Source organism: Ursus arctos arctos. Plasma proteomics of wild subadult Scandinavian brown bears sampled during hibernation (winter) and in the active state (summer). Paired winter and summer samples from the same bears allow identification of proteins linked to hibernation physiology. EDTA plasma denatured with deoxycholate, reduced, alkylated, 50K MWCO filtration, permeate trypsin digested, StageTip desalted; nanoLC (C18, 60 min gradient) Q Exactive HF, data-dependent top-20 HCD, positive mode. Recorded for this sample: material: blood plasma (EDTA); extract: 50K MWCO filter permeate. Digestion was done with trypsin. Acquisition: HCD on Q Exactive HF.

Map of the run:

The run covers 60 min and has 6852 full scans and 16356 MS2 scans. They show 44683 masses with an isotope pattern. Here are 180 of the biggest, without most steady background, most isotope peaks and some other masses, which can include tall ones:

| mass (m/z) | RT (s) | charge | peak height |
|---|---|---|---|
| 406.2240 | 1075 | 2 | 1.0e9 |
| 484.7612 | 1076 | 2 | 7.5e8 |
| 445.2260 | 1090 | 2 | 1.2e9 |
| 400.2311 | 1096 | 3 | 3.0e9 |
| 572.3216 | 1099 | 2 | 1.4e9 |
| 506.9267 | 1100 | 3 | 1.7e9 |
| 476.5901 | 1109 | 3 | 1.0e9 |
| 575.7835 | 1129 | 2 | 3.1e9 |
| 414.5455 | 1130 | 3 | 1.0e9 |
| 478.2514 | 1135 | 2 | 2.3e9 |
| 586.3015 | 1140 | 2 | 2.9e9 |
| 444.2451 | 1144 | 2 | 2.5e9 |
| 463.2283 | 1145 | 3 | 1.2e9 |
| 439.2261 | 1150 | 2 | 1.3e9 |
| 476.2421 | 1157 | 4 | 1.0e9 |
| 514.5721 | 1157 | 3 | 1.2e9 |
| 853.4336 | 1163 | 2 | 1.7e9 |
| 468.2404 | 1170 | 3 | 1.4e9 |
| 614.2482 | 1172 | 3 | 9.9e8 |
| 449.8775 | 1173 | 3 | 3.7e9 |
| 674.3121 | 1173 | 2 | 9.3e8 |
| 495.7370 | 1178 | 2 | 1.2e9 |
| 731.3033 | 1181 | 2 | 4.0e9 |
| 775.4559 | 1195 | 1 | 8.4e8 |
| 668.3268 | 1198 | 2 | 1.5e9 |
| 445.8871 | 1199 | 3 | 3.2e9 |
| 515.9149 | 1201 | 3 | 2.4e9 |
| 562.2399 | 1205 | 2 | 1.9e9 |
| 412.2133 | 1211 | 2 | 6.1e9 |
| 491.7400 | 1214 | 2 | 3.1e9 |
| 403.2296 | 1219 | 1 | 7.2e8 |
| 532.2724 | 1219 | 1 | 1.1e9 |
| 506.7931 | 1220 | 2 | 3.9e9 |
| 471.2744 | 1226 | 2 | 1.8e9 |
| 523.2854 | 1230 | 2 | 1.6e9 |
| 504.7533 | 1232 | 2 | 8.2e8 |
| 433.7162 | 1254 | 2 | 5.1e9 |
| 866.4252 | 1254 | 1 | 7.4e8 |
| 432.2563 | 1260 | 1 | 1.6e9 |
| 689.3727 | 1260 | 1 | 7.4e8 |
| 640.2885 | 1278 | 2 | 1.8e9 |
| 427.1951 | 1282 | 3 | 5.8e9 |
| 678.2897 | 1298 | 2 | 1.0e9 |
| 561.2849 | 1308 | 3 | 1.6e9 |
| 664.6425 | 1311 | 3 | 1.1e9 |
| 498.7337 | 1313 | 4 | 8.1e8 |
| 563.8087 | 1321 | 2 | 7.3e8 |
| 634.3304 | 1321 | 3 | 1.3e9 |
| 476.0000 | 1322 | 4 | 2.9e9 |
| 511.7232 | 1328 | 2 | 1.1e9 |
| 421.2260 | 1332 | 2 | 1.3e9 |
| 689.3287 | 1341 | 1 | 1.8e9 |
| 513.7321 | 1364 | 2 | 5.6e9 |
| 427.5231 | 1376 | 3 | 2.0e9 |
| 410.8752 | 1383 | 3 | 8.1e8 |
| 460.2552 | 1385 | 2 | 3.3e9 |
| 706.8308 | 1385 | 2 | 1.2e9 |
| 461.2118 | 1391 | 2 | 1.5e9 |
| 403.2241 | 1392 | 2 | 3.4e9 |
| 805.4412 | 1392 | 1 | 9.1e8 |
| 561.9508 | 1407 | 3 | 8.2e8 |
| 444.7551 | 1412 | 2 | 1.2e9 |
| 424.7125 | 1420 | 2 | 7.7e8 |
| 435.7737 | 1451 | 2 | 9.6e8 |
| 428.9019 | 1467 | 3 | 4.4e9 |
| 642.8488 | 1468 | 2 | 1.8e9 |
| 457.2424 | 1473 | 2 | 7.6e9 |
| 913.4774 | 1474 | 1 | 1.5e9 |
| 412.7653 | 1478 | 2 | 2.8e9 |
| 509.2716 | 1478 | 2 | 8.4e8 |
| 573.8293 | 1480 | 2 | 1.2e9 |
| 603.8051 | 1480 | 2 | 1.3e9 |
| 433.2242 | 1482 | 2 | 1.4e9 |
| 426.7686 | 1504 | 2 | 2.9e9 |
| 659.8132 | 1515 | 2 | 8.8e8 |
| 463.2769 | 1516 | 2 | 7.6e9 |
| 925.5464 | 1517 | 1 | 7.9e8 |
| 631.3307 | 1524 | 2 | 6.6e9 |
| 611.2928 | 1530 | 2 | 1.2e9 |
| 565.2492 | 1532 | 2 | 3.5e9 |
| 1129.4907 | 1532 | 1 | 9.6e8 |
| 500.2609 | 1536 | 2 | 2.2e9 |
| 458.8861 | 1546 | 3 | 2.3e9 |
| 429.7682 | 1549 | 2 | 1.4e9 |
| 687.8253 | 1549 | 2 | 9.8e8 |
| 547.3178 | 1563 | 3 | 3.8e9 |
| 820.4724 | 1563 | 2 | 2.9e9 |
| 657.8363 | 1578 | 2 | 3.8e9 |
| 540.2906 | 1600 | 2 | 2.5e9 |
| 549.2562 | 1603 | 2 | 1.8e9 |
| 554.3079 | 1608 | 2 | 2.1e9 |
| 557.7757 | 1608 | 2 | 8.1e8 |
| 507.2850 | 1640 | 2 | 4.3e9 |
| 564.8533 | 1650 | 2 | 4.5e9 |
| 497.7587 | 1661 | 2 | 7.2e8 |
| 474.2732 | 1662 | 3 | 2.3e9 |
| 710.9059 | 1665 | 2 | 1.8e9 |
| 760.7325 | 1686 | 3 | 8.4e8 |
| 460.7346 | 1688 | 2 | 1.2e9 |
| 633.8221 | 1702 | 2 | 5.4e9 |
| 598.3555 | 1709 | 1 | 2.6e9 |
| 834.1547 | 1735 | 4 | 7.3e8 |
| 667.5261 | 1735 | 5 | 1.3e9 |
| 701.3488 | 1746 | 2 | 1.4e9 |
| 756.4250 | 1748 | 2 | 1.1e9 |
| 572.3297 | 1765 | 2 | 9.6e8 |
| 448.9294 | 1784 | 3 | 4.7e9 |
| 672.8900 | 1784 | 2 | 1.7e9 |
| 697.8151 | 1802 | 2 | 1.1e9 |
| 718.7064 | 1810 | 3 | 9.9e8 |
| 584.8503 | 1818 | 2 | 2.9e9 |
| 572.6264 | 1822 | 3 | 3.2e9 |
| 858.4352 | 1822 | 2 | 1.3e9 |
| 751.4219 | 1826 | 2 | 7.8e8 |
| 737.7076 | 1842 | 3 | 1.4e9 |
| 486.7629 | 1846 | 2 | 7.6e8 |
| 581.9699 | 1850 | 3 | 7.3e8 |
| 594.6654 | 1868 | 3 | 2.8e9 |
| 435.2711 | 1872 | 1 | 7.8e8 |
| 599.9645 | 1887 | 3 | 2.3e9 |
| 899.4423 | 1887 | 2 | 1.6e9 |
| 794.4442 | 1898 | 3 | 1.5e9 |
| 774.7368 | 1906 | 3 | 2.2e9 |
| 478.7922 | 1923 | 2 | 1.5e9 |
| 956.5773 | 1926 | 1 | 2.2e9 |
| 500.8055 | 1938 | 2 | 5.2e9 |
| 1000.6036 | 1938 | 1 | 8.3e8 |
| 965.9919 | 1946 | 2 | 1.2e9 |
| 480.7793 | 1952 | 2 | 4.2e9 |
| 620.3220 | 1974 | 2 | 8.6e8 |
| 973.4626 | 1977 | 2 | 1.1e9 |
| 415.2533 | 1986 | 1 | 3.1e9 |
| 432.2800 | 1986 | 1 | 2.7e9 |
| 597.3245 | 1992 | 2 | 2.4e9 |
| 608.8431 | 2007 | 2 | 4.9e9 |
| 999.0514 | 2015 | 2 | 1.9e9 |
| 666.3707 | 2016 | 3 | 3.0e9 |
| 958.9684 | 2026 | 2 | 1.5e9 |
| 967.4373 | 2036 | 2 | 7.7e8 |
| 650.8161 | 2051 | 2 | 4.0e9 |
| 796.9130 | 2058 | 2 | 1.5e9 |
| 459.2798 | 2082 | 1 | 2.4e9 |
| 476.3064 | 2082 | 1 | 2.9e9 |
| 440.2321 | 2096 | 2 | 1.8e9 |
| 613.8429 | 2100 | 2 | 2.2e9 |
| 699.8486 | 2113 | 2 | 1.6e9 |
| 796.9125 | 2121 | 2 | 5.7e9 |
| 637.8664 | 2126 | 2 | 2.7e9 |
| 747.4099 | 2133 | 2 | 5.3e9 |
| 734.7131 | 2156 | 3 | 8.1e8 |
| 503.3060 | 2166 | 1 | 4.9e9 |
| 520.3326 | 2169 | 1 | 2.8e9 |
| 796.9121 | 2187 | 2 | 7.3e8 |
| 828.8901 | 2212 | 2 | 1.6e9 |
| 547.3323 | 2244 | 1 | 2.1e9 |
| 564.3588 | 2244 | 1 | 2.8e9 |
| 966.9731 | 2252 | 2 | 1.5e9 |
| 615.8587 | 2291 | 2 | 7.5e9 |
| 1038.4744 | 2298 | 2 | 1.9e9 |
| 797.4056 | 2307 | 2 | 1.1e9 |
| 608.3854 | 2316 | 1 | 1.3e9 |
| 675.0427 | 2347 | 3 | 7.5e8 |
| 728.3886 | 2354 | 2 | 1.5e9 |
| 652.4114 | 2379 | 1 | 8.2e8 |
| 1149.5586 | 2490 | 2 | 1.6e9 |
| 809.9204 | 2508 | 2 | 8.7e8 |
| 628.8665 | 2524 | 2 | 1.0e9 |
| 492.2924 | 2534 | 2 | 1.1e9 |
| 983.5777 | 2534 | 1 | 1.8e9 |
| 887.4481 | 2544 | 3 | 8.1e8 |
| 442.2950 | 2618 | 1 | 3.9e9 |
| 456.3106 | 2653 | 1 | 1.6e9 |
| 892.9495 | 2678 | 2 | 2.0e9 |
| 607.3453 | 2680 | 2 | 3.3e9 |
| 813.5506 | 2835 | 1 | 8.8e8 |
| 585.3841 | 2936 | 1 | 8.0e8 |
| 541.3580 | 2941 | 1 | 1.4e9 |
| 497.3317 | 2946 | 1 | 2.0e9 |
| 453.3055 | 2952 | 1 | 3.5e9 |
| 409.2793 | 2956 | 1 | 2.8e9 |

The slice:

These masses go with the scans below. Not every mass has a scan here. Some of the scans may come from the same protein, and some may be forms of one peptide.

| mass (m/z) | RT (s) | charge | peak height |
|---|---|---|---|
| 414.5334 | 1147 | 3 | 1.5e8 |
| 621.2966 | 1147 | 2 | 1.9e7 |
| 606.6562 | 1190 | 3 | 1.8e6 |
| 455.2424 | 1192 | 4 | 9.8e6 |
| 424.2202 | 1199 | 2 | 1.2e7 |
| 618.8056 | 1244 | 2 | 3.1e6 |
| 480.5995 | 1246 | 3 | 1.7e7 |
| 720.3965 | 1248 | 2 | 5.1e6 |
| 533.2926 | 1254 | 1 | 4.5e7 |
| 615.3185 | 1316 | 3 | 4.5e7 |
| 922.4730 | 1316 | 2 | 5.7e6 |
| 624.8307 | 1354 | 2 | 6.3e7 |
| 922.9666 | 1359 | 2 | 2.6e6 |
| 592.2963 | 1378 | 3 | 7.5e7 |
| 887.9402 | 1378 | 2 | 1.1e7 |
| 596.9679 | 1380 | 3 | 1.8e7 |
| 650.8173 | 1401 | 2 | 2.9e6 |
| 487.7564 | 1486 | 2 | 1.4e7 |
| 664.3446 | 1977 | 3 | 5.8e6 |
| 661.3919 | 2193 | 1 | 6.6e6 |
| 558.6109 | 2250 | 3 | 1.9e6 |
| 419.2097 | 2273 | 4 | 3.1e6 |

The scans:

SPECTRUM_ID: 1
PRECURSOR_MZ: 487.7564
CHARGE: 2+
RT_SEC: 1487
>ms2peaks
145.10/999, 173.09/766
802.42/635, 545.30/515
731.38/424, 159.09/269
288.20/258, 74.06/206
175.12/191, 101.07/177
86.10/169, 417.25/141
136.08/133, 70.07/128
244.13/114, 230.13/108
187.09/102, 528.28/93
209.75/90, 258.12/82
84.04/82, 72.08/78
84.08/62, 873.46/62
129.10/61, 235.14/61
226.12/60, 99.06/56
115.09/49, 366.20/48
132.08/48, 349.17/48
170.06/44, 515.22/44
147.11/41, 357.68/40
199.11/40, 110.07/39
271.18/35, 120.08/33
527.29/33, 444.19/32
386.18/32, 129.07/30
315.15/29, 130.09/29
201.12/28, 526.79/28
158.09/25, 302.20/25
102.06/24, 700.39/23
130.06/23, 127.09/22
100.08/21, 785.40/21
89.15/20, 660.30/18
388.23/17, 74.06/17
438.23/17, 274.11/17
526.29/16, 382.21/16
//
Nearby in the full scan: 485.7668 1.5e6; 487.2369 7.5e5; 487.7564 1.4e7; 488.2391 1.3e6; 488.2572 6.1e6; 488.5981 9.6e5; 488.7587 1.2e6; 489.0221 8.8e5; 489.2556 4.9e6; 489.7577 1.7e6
Assignment: TAAWQEIR
Match confidence: high
From: Complement C2 (C2, A0A452SHH9, Ursus americanus)
Identified fragments: 175.12 [y1]; 288.20 [y2]; 417.25 [y3]; 545.30 [y4]; 731.38 [y5]; 366.20 [y5++]; 802.42 [y6]; 873.46 [y7]; 173.09 [b2]; 244.13 [b3]; 158.09 [y1-NH3]; 271.18 [y2-NH3]; 527.29 [y4-H2O]; 528.28 [y4-NH3]; 357.68 [y5-NH3++]; 785.40 [y6-NH3]; 226.12 [b3-H2O]; 74.06 [a1]; 145.10 [a2]; 230.13 [int. AW-CO]; 258.12 [int. AW]; 315.15 [int. WQ]; 386.18 [int. AWQ]; 444.19 [int. WQE]; 515.22 [int. AWQE]; 84.04 [imm(E-H2O)]; 86.10 [imm(L/I)]; 101.07 [imm(Q)]; 102.06 [imm(E)]; 159.09 [imm(W)]

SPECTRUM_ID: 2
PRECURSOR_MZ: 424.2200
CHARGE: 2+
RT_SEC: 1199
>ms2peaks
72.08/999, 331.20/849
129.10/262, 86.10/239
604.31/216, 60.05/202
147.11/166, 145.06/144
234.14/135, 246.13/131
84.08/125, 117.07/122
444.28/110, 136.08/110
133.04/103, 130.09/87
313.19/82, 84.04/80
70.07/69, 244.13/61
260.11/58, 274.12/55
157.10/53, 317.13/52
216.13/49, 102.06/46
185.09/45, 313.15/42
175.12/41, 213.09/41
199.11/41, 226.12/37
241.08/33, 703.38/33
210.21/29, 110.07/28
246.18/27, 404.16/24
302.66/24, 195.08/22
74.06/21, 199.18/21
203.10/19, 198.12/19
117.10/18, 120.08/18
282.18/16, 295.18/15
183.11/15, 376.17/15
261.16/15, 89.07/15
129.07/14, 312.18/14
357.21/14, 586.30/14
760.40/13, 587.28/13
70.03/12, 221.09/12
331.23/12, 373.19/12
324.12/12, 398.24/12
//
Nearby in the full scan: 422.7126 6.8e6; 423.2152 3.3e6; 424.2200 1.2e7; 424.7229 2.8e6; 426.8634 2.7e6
Assignment: SGVC[Carbamidomethyl]IPSK
Match confidence: high
From: Complement factor I (CFI, A0A384BZQ7, Ursus maritimus)
Identified fragments: 147.11 [y1]; 234.14 [y2]; 331.20 [y3]; 444.28 [y4]; 604.31 [y5]; 302.66 [y5++]; 703.38 [y6]; 760.40 [y7]; 145.06 [b2]; 244.13 [b3]; 404.16 [b4]; 129.10 [y1-H2O]; 130.09 [y1-NH3]; 313.19 [y3-H2O]; 586.30 [y5-H2O]; 587.28 [y5-NH3]; 226.12 [b3-H2O]; 60.05 [a1]; 117.07 [a2]; 216.13 [a3]; 376.17 [a4]; 157.10 [int. GV]; 185.09 [int. PS]; 246.13 [int. C[Carbamidomethyl]I-CO]; 260.11 [int. VC[Carbamidomethyl]]; 274.12 [int. C[Carbamidomethyl]I]; 317.13 [int. GVC[Carbamidomethyl]]; 373.19 [int. VC[Carbamidomethyl]I]; 70.07 [imm(P)]; 72.08 [imm(V)]; 84.08 [imm(K-NH3)]; 86.10 [imm(L/I)]; 133.04 [imm(C(cam))]

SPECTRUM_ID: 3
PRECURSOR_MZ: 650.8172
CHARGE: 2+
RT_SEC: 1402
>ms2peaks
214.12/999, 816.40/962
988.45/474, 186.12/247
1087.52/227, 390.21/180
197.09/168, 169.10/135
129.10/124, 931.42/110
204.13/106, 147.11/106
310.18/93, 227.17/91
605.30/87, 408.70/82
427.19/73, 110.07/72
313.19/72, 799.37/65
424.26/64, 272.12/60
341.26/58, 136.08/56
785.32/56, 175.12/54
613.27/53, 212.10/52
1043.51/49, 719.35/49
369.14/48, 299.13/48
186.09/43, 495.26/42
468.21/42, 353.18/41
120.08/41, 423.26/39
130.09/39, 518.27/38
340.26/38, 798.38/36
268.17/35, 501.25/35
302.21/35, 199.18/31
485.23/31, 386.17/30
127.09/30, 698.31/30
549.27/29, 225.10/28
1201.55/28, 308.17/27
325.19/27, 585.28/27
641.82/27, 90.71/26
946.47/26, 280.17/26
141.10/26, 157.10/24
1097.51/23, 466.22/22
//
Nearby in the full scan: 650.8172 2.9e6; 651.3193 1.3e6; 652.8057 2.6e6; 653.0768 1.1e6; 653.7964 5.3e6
Assignment: VNVGDPNSQWGK
Match confidence: high
From: Complement C2 (C2, A0A452SHH9, Ursus americanus)
Identified fragments: 147.11 [y1]; 204.13 [y2]; 390.21 [y3]; 518.27 [y4]; 605.30 [y5]; 719.35 [y6]; 816.40 [y7]; 408.70 [y7++]; 931.42 [y8]; 466.22 [y8++]; 988.45 [y9]; 1087.52 [y10]; 1201.55 [y11]; 214.12 [b2]; 313.19 [b3]; 485.23 [b5]; 1097.51 [b10]; 129.10 [y1-H2O]; 130.09 [y1-NH3]; 501.25 [y4-NH3]; 798.38 [y7-H2O]; 799.37 [y7-NH3]; 197.09 [b2-NH3]; 353.18 [b4-NH3]; 468.21 [b5-NH3]; 186.12 [a2]; 641.82 [prec-H2O++]; 157.10 [int. VG]; 212.10 [int. PN]; 272.12 [int. VGD]; 299.13 [int. PNS]; 386.17 [int. NVGD]; 427.19 [int. PNSQ]; 613.27 [int. PNSQW]

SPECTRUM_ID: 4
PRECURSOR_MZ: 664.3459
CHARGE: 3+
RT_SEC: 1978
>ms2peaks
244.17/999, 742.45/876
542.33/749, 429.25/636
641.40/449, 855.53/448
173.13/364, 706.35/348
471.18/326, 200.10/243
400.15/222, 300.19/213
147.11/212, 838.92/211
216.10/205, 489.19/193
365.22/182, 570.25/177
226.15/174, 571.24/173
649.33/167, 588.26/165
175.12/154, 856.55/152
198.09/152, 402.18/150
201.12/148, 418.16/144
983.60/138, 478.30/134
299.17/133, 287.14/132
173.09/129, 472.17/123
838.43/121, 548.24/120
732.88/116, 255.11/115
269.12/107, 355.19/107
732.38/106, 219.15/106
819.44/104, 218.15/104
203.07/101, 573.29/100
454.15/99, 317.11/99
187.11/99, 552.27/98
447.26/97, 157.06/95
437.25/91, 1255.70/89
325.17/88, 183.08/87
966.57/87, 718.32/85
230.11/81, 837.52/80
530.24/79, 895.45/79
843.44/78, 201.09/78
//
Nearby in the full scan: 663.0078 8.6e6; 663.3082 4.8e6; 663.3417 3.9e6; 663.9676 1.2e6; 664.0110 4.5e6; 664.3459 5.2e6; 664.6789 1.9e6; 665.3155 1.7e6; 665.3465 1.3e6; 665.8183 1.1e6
Assignment: no peptide assigned

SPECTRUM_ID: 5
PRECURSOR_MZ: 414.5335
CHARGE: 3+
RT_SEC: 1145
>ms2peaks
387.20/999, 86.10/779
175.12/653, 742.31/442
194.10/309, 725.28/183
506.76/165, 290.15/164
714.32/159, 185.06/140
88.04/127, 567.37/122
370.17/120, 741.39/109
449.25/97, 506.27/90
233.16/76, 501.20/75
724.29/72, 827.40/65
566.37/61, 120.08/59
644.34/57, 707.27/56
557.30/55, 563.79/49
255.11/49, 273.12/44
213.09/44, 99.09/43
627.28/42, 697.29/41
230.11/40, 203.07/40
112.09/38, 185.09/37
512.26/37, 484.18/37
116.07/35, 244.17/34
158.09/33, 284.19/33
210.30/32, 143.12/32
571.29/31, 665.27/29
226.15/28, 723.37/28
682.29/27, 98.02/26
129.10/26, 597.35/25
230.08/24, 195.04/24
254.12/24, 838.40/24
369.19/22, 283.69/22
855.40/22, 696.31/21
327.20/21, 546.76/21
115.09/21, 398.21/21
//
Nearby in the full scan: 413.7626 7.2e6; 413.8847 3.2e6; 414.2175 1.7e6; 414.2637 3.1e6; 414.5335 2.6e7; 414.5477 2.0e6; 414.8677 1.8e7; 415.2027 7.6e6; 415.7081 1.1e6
Assignment: DNDRPSGIPDR
Match confidence: high
From: Ig-like domain-containing protein (A0A452TR62, Ursus maritimus)
Identified fragments: 175.12 [y1]; 290.15 [y2]; 387.20 [y3]; 194.10 [y3++]; 557.30 [y5]; 644.34 [y6]; 741.39 [y7]; 449.25 [y8++]; 506.76 [y9++]; 563.79 [y10++]; 230.08 [b2]; 501.20 [b4]; 742.31 [b7]; 855.40 [b8]; 158.09 [y1-NH3]; 273.12 [y2-NH3]; 369.19 [y3-H2O]; 370.17 [y3-NH3]; 723.37 [y7-H2O]; 484.18 [b4-NH3]; 724.29 [b7-H2O]; 725.28 [b7-NH3]; 88.04 [a1]; 714.32 [a7]; 827.40 [a8]; 185.09 [int. PS]; 213.09 [int. PD]; 398.21 [int. RPSG]; 86.10 [imm(L/I)]; 112.09 [imm(R-NH3)]

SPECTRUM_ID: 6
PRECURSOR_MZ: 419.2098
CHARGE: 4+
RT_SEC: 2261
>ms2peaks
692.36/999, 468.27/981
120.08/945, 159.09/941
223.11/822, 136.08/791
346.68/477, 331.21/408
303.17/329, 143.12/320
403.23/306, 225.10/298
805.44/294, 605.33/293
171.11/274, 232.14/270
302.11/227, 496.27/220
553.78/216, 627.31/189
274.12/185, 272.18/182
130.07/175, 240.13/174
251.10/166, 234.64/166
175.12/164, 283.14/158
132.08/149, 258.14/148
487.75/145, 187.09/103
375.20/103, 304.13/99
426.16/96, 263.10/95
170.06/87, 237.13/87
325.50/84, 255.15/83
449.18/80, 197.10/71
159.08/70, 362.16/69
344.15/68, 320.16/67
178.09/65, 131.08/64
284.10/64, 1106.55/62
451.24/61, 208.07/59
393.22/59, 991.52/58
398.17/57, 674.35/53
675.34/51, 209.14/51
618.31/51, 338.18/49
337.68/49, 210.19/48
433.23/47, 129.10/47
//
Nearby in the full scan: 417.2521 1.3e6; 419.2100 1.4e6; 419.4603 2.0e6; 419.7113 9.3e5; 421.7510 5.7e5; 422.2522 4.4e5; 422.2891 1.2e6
Assignment: VASYFDWISHHVGR
Match confidence: high
From: Complement factor I (CFI, A0A384BZQ7, Ursus maritimus)
Identified fragments: 175.12 [y1]; 232.14 [y2]; 331.21 [y3]; 468.27 [y4]; 234.64 [y4++]; 605.33 [y5]; 303.17 [y5++]; 692.36 [y6]; 346.68 [y6++]; 805.44 [y7]; 403.23 [y7++]; 991.52 [y8]; 496.27 [y8++]; 1106.55 [y9]; 553.78 [y9++]; 627.31 [y10++]; 171.11 [b2]; 258.14 [b3]; 451.24 [y4-NH3]; 674.35 [y6-H2O]; 675.34 [y6-NH3]; 337.68 [y6-H2O++]; 487.75 [y8-NH3++]; 618.31 [y10-H2O++]; 240.13 [b3-H2O]; 143.12 [a2]; 131.08 [int. AS-CO]; 159.08 [int. AS]; 197.10 [int. SH-CO]; 209.14 [int. HV-CO]; 223.11 [int. SY-CO]; 225.10 [int. SH]; 237.13 [int. HV]; 251.10 [int. SY]; 263.10 [int. FD]; 274.12 [int. DW-CO]; 302.11 [int. DW]; 338.18 [int. ISH]; 344.15 [int. SHH-H2O]; 362.16 [int. SHH]; 398.17 [int. SYF]; 426.16 [int. YFD]; 449.18 [int. FDW]; 120.08 [imm(F)]; 136.08 [imm(Y)]; 159.09 [imm(W)]

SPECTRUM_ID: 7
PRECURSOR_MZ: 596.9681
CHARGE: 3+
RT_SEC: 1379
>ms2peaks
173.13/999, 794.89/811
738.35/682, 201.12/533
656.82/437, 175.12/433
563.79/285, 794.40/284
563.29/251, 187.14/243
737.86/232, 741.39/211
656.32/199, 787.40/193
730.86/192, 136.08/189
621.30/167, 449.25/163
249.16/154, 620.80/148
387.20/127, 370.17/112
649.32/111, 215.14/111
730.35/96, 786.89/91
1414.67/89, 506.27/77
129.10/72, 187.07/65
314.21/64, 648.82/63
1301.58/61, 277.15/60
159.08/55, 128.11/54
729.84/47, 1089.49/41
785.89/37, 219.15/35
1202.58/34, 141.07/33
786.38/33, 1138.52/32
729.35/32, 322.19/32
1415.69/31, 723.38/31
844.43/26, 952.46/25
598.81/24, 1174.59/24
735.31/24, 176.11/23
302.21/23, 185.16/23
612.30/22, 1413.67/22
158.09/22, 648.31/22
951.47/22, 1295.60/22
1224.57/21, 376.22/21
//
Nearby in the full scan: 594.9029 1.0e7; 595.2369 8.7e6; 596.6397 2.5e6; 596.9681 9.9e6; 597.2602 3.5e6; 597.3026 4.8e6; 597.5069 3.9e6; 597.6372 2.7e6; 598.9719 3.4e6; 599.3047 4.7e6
Assignment: no confident match

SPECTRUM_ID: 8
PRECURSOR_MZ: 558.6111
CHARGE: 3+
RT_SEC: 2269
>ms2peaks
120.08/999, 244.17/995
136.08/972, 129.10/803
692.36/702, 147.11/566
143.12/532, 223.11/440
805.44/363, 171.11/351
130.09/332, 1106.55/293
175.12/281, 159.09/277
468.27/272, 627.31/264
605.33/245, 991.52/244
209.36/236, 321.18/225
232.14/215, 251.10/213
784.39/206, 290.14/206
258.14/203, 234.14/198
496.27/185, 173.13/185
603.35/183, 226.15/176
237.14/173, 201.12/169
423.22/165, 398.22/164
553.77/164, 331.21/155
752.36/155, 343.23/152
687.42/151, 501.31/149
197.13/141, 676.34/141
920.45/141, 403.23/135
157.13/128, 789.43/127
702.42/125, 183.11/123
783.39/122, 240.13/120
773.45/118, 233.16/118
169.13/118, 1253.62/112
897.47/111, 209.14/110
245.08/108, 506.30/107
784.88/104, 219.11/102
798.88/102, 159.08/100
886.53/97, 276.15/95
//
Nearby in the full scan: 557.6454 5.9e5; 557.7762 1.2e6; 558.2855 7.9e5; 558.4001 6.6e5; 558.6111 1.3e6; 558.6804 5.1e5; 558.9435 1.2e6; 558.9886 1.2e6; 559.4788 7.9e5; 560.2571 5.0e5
The same neutral mass as scan 6, in a different charge state and at about the same time. Shared peaks include scan 6's y5, y6, y7, y8, y8++, y9, y9++ and y10++.
Assignment: VASYFDWISHHVGR
Match confidence: high
From: Complement factor I (CFI, A0A384BZQ7, Ursus maritimus)
Identified fragments: 175.12 [y1]; 232.14 [y2]; 331.21 [y3]; 468.27 [y4]; 605.33 [y5]; 692.36 [y6]; 805.44 [y7]; 991.52 [y8]; 496.27 [y8++]; 1106.55 [y9]; 553.77 [y9++]; 1253.62 [y10]; 627.31 [y10++]; 752.36 [y12++]; 171.11 [b2]; 258.14 [b3]; 240.13 [b3-H2O]; 143.12 [a2]; 159.08 [int. AS]; 173.13 [int. IS-CO]; 183.11 [int. IS-H2O]; 201.12 [int. IS]; 209.14 [int. HV-CO]; 223.11 [int. SY-CO]; 237.14 [int. HV]; 251.10 [int. SY]; 120.08 [imm(F)]; 136.08 [imm(Y)]; 159.09 [imm(W)]

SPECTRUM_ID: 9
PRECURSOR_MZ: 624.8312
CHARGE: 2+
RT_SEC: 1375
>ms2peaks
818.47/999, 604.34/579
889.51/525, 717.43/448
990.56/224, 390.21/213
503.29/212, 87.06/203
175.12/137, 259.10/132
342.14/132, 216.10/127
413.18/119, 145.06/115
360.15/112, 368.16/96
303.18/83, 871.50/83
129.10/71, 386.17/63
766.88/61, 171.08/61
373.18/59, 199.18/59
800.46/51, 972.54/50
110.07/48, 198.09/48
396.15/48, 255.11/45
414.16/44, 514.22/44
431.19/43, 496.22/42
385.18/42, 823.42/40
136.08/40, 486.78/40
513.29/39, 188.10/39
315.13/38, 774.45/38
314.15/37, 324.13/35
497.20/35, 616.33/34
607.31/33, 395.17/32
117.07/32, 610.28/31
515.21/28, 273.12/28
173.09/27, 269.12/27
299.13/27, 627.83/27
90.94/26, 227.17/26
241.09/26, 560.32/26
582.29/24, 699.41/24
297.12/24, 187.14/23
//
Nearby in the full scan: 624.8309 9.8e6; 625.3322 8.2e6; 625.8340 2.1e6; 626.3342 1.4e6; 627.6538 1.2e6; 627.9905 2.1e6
Assignment: SGNTATLTISGAR
Match confidence: high
From: Ig-like domain-containing protein (A0A452QLV6, Ursus americanus)
Identified fragments: 175.12 [y1]; 303.18 [y3]; 390.21 [y4]; 503.29 [y5]; 604.34 [y6]; 717.43 [y7]; 818.47 [y8]; 889.51 [y9]; 990.56 [y10]; 145.06 [b2]; 259.10 [b3]; 360.15 [b4]; 431.19 [b5]; 373.18 [y4-NH3]; 800.46 [y8-H2O]; 871.50 [y9-H2O]; 972.54 [y10-H2O]; 486.78 [y10-H2O++]; 241.09 [b3-H2O]; 342.14 [b4-H2O]; 413.18 [b5-H2O]; 414.16 [b5-NH3]; 514.22 [b6-H2O]; 515.21 [b6-NH3]; 117.07 [a2]; 173.09 [int. TA]; 188.10 [int. NT-CO]; 198.09 [int. NT-H2O]; 216.10 [int. NT]; 255.11 [int. GNT-H2O]; 273.12 [int. GNT]; 87.06 [imm(N)]

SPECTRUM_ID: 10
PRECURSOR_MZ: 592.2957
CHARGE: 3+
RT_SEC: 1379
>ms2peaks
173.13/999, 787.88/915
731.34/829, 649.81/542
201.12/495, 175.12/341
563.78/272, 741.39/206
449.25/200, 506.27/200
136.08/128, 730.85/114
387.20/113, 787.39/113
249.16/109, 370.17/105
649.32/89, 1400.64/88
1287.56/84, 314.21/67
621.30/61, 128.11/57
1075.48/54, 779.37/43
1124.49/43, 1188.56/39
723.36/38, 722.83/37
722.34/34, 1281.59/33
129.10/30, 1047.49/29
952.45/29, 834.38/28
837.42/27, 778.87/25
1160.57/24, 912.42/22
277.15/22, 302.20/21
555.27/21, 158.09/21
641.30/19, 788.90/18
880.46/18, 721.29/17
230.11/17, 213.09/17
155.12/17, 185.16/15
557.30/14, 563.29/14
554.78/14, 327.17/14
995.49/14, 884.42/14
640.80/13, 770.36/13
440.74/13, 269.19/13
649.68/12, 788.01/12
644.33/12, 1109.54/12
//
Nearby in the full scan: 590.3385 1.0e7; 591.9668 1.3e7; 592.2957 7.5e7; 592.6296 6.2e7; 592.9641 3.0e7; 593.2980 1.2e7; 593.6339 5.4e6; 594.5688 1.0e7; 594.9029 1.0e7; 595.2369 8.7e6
Compared with scan 5, the neutral mass is about 533.29 Da heavier. Recurring here: that scan's y1, y3, y5, y6, y7, y8++ and y10++.
Assignment: TVIYGDNDRPSGIPDR
Match confidence: high
From: Ig-like domain-containing protein (A0A452TR62, Ursus maritimus)
Identified fragments: 175.12 [y1]; 387.20 [y3]; 557.30 [y5]; 644.33 [y6]; 741.39 [y7]; 449.25 [y8++]; 563.78 [y10++]; 621.30 [y11++]; 649.81 [y12++]; 731.34 [y13++]; 787.88 [y14++]; 837.42 [y15++]; 201.12 [b2]; 314.21 [b3]; 649.32 [b6]; 158.09 [y1-NH3]; 370.17 [y3-NH3]; 880.46 [y8-NH3]; 440.74 [y8-NH3++]; 995.49 [y9-NH3]; 1109.54 [y10-NH3]; 554.78 [y10-H2O++]; 555.27 [y10-NH3++]; 1281.59 [y12-NH3]; 640.80 [y12-H2O++]; 641.30 [y12-NH3++]; 722.34 [y13-H2O++]; 722.83 [y13-NH3++]; 778.87 [y14-H2O++]; 779.37 [y14-NH3++]; 173.13 [a2]; 213.09 [int. PD]; 249.16 [int. IY-CO]; 277.15 [int. IY]; 136.08 [imm(Y)]

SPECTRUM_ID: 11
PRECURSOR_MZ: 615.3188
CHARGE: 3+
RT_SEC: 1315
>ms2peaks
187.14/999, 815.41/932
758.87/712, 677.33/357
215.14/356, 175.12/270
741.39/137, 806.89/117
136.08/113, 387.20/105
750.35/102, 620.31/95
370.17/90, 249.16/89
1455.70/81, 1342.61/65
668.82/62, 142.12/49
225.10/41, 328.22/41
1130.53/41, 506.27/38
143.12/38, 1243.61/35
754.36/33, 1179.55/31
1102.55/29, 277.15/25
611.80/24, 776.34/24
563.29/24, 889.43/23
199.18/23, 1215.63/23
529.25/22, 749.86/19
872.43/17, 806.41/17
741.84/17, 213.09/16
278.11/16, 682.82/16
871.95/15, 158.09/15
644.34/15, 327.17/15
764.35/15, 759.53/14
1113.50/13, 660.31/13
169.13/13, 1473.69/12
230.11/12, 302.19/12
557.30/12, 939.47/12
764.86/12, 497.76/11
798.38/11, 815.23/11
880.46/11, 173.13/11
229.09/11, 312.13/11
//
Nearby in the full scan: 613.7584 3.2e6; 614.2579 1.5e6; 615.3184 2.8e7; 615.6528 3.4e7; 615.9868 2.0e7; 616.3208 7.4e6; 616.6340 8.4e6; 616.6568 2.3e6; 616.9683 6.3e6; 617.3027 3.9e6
Assignment: TIIYNNNNRPSGIPDR
Match confidence: high
From: Ig-like domain-containing protein (A0A452QAA2, Ursus americanus)
Identified fragments: 175.12 [y1]; 387.20 [y3]; 557.30 [y5]; 644.34 [y6]; 741.39 [y7]; 506.27 [y9++]; 563.29 [y10++]; 620.31 [y11++]; 677.33 [y12++]; 758.87 [y13++]; 815.41 [y14++]; 871.95 [y15++]; 215.14 [b2]; 328.22 [b3]; 158.09 [y1-NH3]; 370.17 [y3-NH3]; 880.46 [y8-NH3]; 497.76 [y9-NH3++]; 611.80 [y11-NH3++]; 668.82 [y12-NH3++]; 749.86 [y13-H2O++]; 750.35 [y13-NH3++]; 806.41 [y14-H2O++]; 806.89 [y14-NH3++]; 187.14 [a2]; 213.09 [int. PD]; 229.09 [int. NN]; 249.16 [int. IY-CO]; 277.15 [int. IY]; 278.11 [int. YN]; 136.08 [imm(Y)]

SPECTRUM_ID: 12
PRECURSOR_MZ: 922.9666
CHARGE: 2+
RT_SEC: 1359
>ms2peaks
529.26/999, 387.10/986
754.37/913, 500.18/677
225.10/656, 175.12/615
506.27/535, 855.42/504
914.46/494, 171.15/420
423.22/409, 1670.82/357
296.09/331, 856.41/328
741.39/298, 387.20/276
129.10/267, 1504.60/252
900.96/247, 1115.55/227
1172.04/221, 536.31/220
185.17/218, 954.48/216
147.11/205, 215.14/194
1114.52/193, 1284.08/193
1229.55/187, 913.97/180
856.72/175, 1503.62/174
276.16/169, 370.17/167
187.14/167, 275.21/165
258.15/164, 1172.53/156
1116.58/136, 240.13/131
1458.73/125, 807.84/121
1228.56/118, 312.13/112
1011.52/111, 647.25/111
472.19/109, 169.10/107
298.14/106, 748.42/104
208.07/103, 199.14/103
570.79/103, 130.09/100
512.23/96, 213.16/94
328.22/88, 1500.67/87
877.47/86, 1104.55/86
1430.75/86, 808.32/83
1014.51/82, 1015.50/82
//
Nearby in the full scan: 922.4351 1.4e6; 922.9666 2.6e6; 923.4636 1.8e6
Against scan 11, the neutral mass is about 0.98 Da heavier. Recurring here: scan 11's b2, b3, y1, y3, y7 and y9++.
Assignment: TIIYNNN[Deamidated]NRPSGIPDR
Match confidence: medium
From: Ig-like domain-containing protein (A0A452QAA2, Ursus americanus), if the peptide is right
Identified fragments: 175.12 [y1]; 387.20 [y3]; 741.39 [y7]; 1011.52 [y9]; 506.27 [y9++]; 215.14 [b2]; 328.22 [b3]; 1104.55 [b9]; 1458.73 [b13]; 1670.82 [b15]; 370.17 [y3-NH3]; 1500.67 [y13-NH3]; 187.14 [a2]; 913.97 [prec-H2O++]; 914.46 [prec-NH3++]; 240.13 [int. SGI-H2O]; 258.15 [int. SGI]

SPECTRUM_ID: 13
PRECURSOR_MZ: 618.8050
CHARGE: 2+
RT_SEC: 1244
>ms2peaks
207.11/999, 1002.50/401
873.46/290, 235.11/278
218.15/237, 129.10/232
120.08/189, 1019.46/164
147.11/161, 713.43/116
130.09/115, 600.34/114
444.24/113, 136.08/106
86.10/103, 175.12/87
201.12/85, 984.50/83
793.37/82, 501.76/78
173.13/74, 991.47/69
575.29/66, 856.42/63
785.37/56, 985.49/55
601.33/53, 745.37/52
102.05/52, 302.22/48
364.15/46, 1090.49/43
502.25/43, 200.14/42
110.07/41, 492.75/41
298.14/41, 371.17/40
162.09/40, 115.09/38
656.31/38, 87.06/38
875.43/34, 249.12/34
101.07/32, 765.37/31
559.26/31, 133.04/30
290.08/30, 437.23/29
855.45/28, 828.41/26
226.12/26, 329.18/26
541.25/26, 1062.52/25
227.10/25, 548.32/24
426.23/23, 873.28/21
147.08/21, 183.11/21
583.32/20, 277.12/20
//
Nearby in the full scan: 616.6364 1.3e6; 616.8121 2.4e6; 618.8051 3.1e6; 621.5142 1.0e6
Assignment: SFEC[Carbamidomethyl]LRPEAK
Match confidence: high
From: Complement factor I (CFI, A0A384BZQ7, Ursus maritimus)
Identified fragments: 147.11 [y1]; 218.15 [y2]; 444.24 [y4]; 600.34 [y5]; 713.43 [y6]; 873.46 [y7]; 437.23 [y7++]; 1002.50 [y8]; 501.76 [y8++]; 575.29 [y9++]; 235.11 [b2]; 364.15 [b3]; 793.37 [b6]; 1019.46 [b8]; 1090.49 [b9]; 129.10 [y1-H2O]; 130.09 [y1-NH3]; 200.14 [y2-H2O]; 201.12 [y2-NH3]; 329.18 [y3-H2O]; 426.23 [y4-H2O]; 583.32 [y5-NH3]; 855.45 [y7-H2O]; 984.50 [y8-H2O]; 492.75 [y8-H2O++]; 207.11 [a2]; 765.37 [a6]; 227.10 [int. PE]; 249.12 [int. FE-CO]; 277.12 [int. FE]; 290.08 [int. EC[Carbamidomethyl]]; 298.14 [int. PEA]; 559.26 [int. EC[Carbamidomethyl]LR]; 86.10 [imm(L/I)]; 102.05 [imm(E)]; 120.08 [imm(F)]; 133.04 [imm(C(cam))]

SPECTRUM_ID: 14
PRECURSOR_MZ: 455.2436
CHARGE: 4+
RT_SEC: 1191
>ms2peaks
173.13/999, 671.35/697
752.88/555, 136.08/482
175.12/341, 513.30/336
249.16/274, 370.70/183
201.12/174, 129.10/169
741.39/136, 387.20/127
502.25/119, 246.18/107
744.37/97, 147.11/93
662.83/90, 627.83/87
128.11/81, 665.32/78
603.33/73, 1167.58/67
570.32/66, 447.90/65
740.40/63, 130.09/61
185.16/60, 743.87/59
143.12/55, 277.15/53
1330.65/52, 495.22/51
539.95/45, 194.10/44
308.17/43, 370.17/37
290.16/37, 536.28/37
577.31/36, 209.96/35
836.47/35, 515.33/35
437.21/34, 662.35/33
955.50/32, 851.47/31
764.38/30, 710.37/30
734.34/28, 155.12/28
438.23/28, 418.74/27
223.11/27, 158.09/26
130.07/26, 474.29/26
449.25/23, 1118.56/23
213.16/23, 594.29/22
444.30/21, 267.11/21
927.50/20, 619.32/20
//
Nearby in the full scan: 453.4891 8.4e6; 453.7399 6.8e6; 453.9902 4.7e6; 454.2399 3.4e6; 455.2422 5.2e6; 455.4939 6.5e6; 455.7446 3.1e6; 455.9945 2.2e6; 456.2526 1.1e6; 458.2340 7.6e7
Assignment: TVIYSS[Formyl]NKRPSGIPDR
Match confidence: fairly high
From: Ig-like domain-containing protein (A0A452RJH1, Ursus americanus)
Identified fragments: 175.12 [y1]; 387.20 [y3]; 194.10 [y3++]; 741.39 [y7]; 449.25 [y8++]; 513.30 [y9++]; 570.32 [y10++]; 627.83 [y11++]; 671.35 [y12++]; 447.90 [y12+++]; 752.88 [y13++]; 502.25 [y13+++]; 539.95 [y14+++]; 201.12 [b2]; 158.09 [y1-NH3]; 370.17 [y3-NH3]; 619.32 [y11-NH3++]; 662.35 [y12-H2O++]; 662.83 [y12-NH3++]; 743.87 [y13-H2O++]; 744.37 [y13-NH3++]; 173.13 [a2]; 185.16 [int. VI-CO]; 213.16 [int. VI]; 249.16 [int. IY-CO]; 277.15 [int. IY]; 136.08 [imm(Y)]

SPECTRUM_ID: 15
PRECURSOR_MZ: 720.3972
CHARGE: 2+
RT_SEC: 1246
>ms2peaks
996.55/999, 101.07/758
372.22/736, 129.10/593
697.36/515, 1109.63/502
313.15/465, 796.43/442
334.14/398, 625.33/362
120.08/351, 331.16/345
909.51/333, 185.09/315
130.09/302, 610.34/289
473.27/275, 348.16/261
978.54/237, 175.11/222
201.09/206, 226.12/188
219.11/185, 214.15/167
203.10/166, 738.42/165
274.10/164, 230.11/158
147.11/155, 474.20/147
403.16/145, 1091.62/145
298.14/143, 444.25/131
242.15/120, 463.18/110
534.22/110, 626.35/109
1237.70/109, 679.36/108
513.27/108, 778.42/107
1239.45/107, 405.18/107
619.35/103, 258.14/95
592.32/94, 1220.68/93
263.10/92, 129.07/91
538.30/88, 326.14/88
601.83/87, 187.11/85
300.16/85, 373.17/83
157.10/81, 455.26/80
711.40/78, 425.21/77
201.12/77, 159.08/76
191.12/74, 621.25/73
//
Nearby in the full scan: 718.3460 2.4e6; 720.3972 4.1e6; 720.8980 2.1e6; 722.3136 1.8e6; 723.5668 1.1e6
Assignment: TTQLSLVSHTPQK
Match confidence: high
From: Complement factor I (CFI, A0A384BZQ7, Ursus maritimus)
Identified fragments: 147.11 [y1]; 372.22 [y3]; 473.27 [y4]; 697.36 [y6]; 796.43 [y7]; 909.51 [y8]; 455.26 [y8++]; 996.55 [y9]; 1109.63 [y10]; 1237.70 [y11]; 619.35 [y11++]; 203.10 [b2]; 331.16 [b3]; 444.25 [b4]; 129.10 [y1-H2O]; 130.09 [y1-NH3]; 258.14 [y2-NH3]; 592.32 [y5-H2O]; 679.36 [y6-H2O]; 778.42 [y7-H2O]; 978.54 [y9-H2O]; 1091.62 [y10-H2O]; 185.09 [b2-H2O]; 313.15 [b3-H2O]; 513.27 [b5-H2O]; 626.35 [b6-H2O]; 175.11 [a2]; 187.11 [int. VS]; 201.12 [int. LS]; 214.15 [int. QL-CO]; 226.12 [int. PQ]; 230.11 [int. TQ]; 242.15 [int. QL]; 326.14 [int. SHT]; 425.21 [int. VSHT]; 101.07 [imm(Q)]

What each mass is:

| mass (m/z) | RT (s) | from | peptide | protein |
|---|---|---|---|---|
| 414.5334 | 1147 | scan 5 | DNDRPSGIPDR | Ig-like domain-containing protein (A0A452TR62) |
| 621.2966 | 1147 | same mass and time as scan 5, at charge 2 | DNDRPSGIPDR | Ig-like domain-containing protein (A0A452TR62) |
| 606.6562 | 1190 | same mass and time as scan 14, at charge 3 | TVIYSS[Formyl]NKRPSGIPDR | Ig-like domain-containing protein (A0A452RJH1) |
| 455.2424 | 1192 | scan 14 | TVIYSS[Formyl]NKRPSGIPDR | Ig-like domain-containing protein (A0A452RJH1) |
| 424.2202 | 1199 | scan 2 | SGVC[Carbamidomethyl]IPSK | CFI |
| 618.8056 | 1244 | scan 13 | SFEC[Carbamidomethyl]LRPEAK | CFI |
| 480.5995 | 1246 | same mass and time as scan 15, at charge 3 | TTQLSLVSHTPQK | CFI |
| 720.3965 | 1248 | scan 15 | TTQLSLVSHTPQK | CFI |
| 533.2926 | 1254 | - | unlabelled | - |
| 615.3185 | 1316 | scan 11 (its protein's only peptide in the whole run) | TIIYNNNNRPSGIPDR | Ig-like domain-containing protein (A0A452QAA2) (rests on one peptide) |
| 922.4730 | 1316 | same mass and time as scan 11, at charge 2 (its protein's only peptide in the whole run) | TIIYNNNNRPSGIPDR | Ig-like domain-containing protein (A0A452QAA2) (rests on one peptide) |
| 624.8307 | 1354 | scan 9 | SGNTATLTISGAR | Ig-like domain-containing protein (A0A452QLV6) |
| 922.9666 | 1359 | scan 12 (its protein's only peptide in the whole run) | TIIYNNN[Deamidated]NRPSGIPDR (uncertain) | Ig-like domain-containing protein (A0A452QAA2), if the peptide is right (rests on one peptide) |
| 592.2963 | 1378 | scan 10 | TVIYGDNDRPSGIPDR | Ig-like domain-containing protein (A0A452TR62) |
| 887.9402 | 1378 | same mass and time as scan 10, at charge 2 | TVIYGDNDRPSGIPDR | Ig-like domain-containing protein (A0A452TR62) |
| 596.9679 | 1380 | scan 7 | unlabelled | - |
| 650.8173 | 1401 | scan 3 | VNVGDPNSQWGK | Complement C2 (A0A452SHH9) |
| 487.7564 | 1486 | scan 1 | TAAWQEIR | Complement C2 (A0A452SHH9) |
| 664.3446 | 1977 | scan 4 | unlabelled | - |
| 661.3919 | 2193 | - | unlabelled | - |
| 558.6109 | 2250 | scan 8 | VASYFDWISHHVGR | CFI |
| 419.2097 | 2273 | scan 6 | VASYFDWISHHVGR | CFI |

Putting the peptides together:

- Scans 1 and 3: 2 peptides of Complement C2 (C2, A0A452SHH9, Ursus americanus). These scans cover residues 355-362 and 514-525 of its 743 residues.
- Scans 2, 6, 8, 13 and 15: 4 peptides of Complement factor I (CFI, A0A384BZQ7, Ursus maritimus). These scans cover residues 58-70, 134-143, 314-321 and 614-627 of its 635 residues.
- Scans 5 and 10: 2 peptides of Ig-like domain-containing protein (A0A452TR62, Ursus maritimus). These scans cover residues 70-85 of its 151 residues.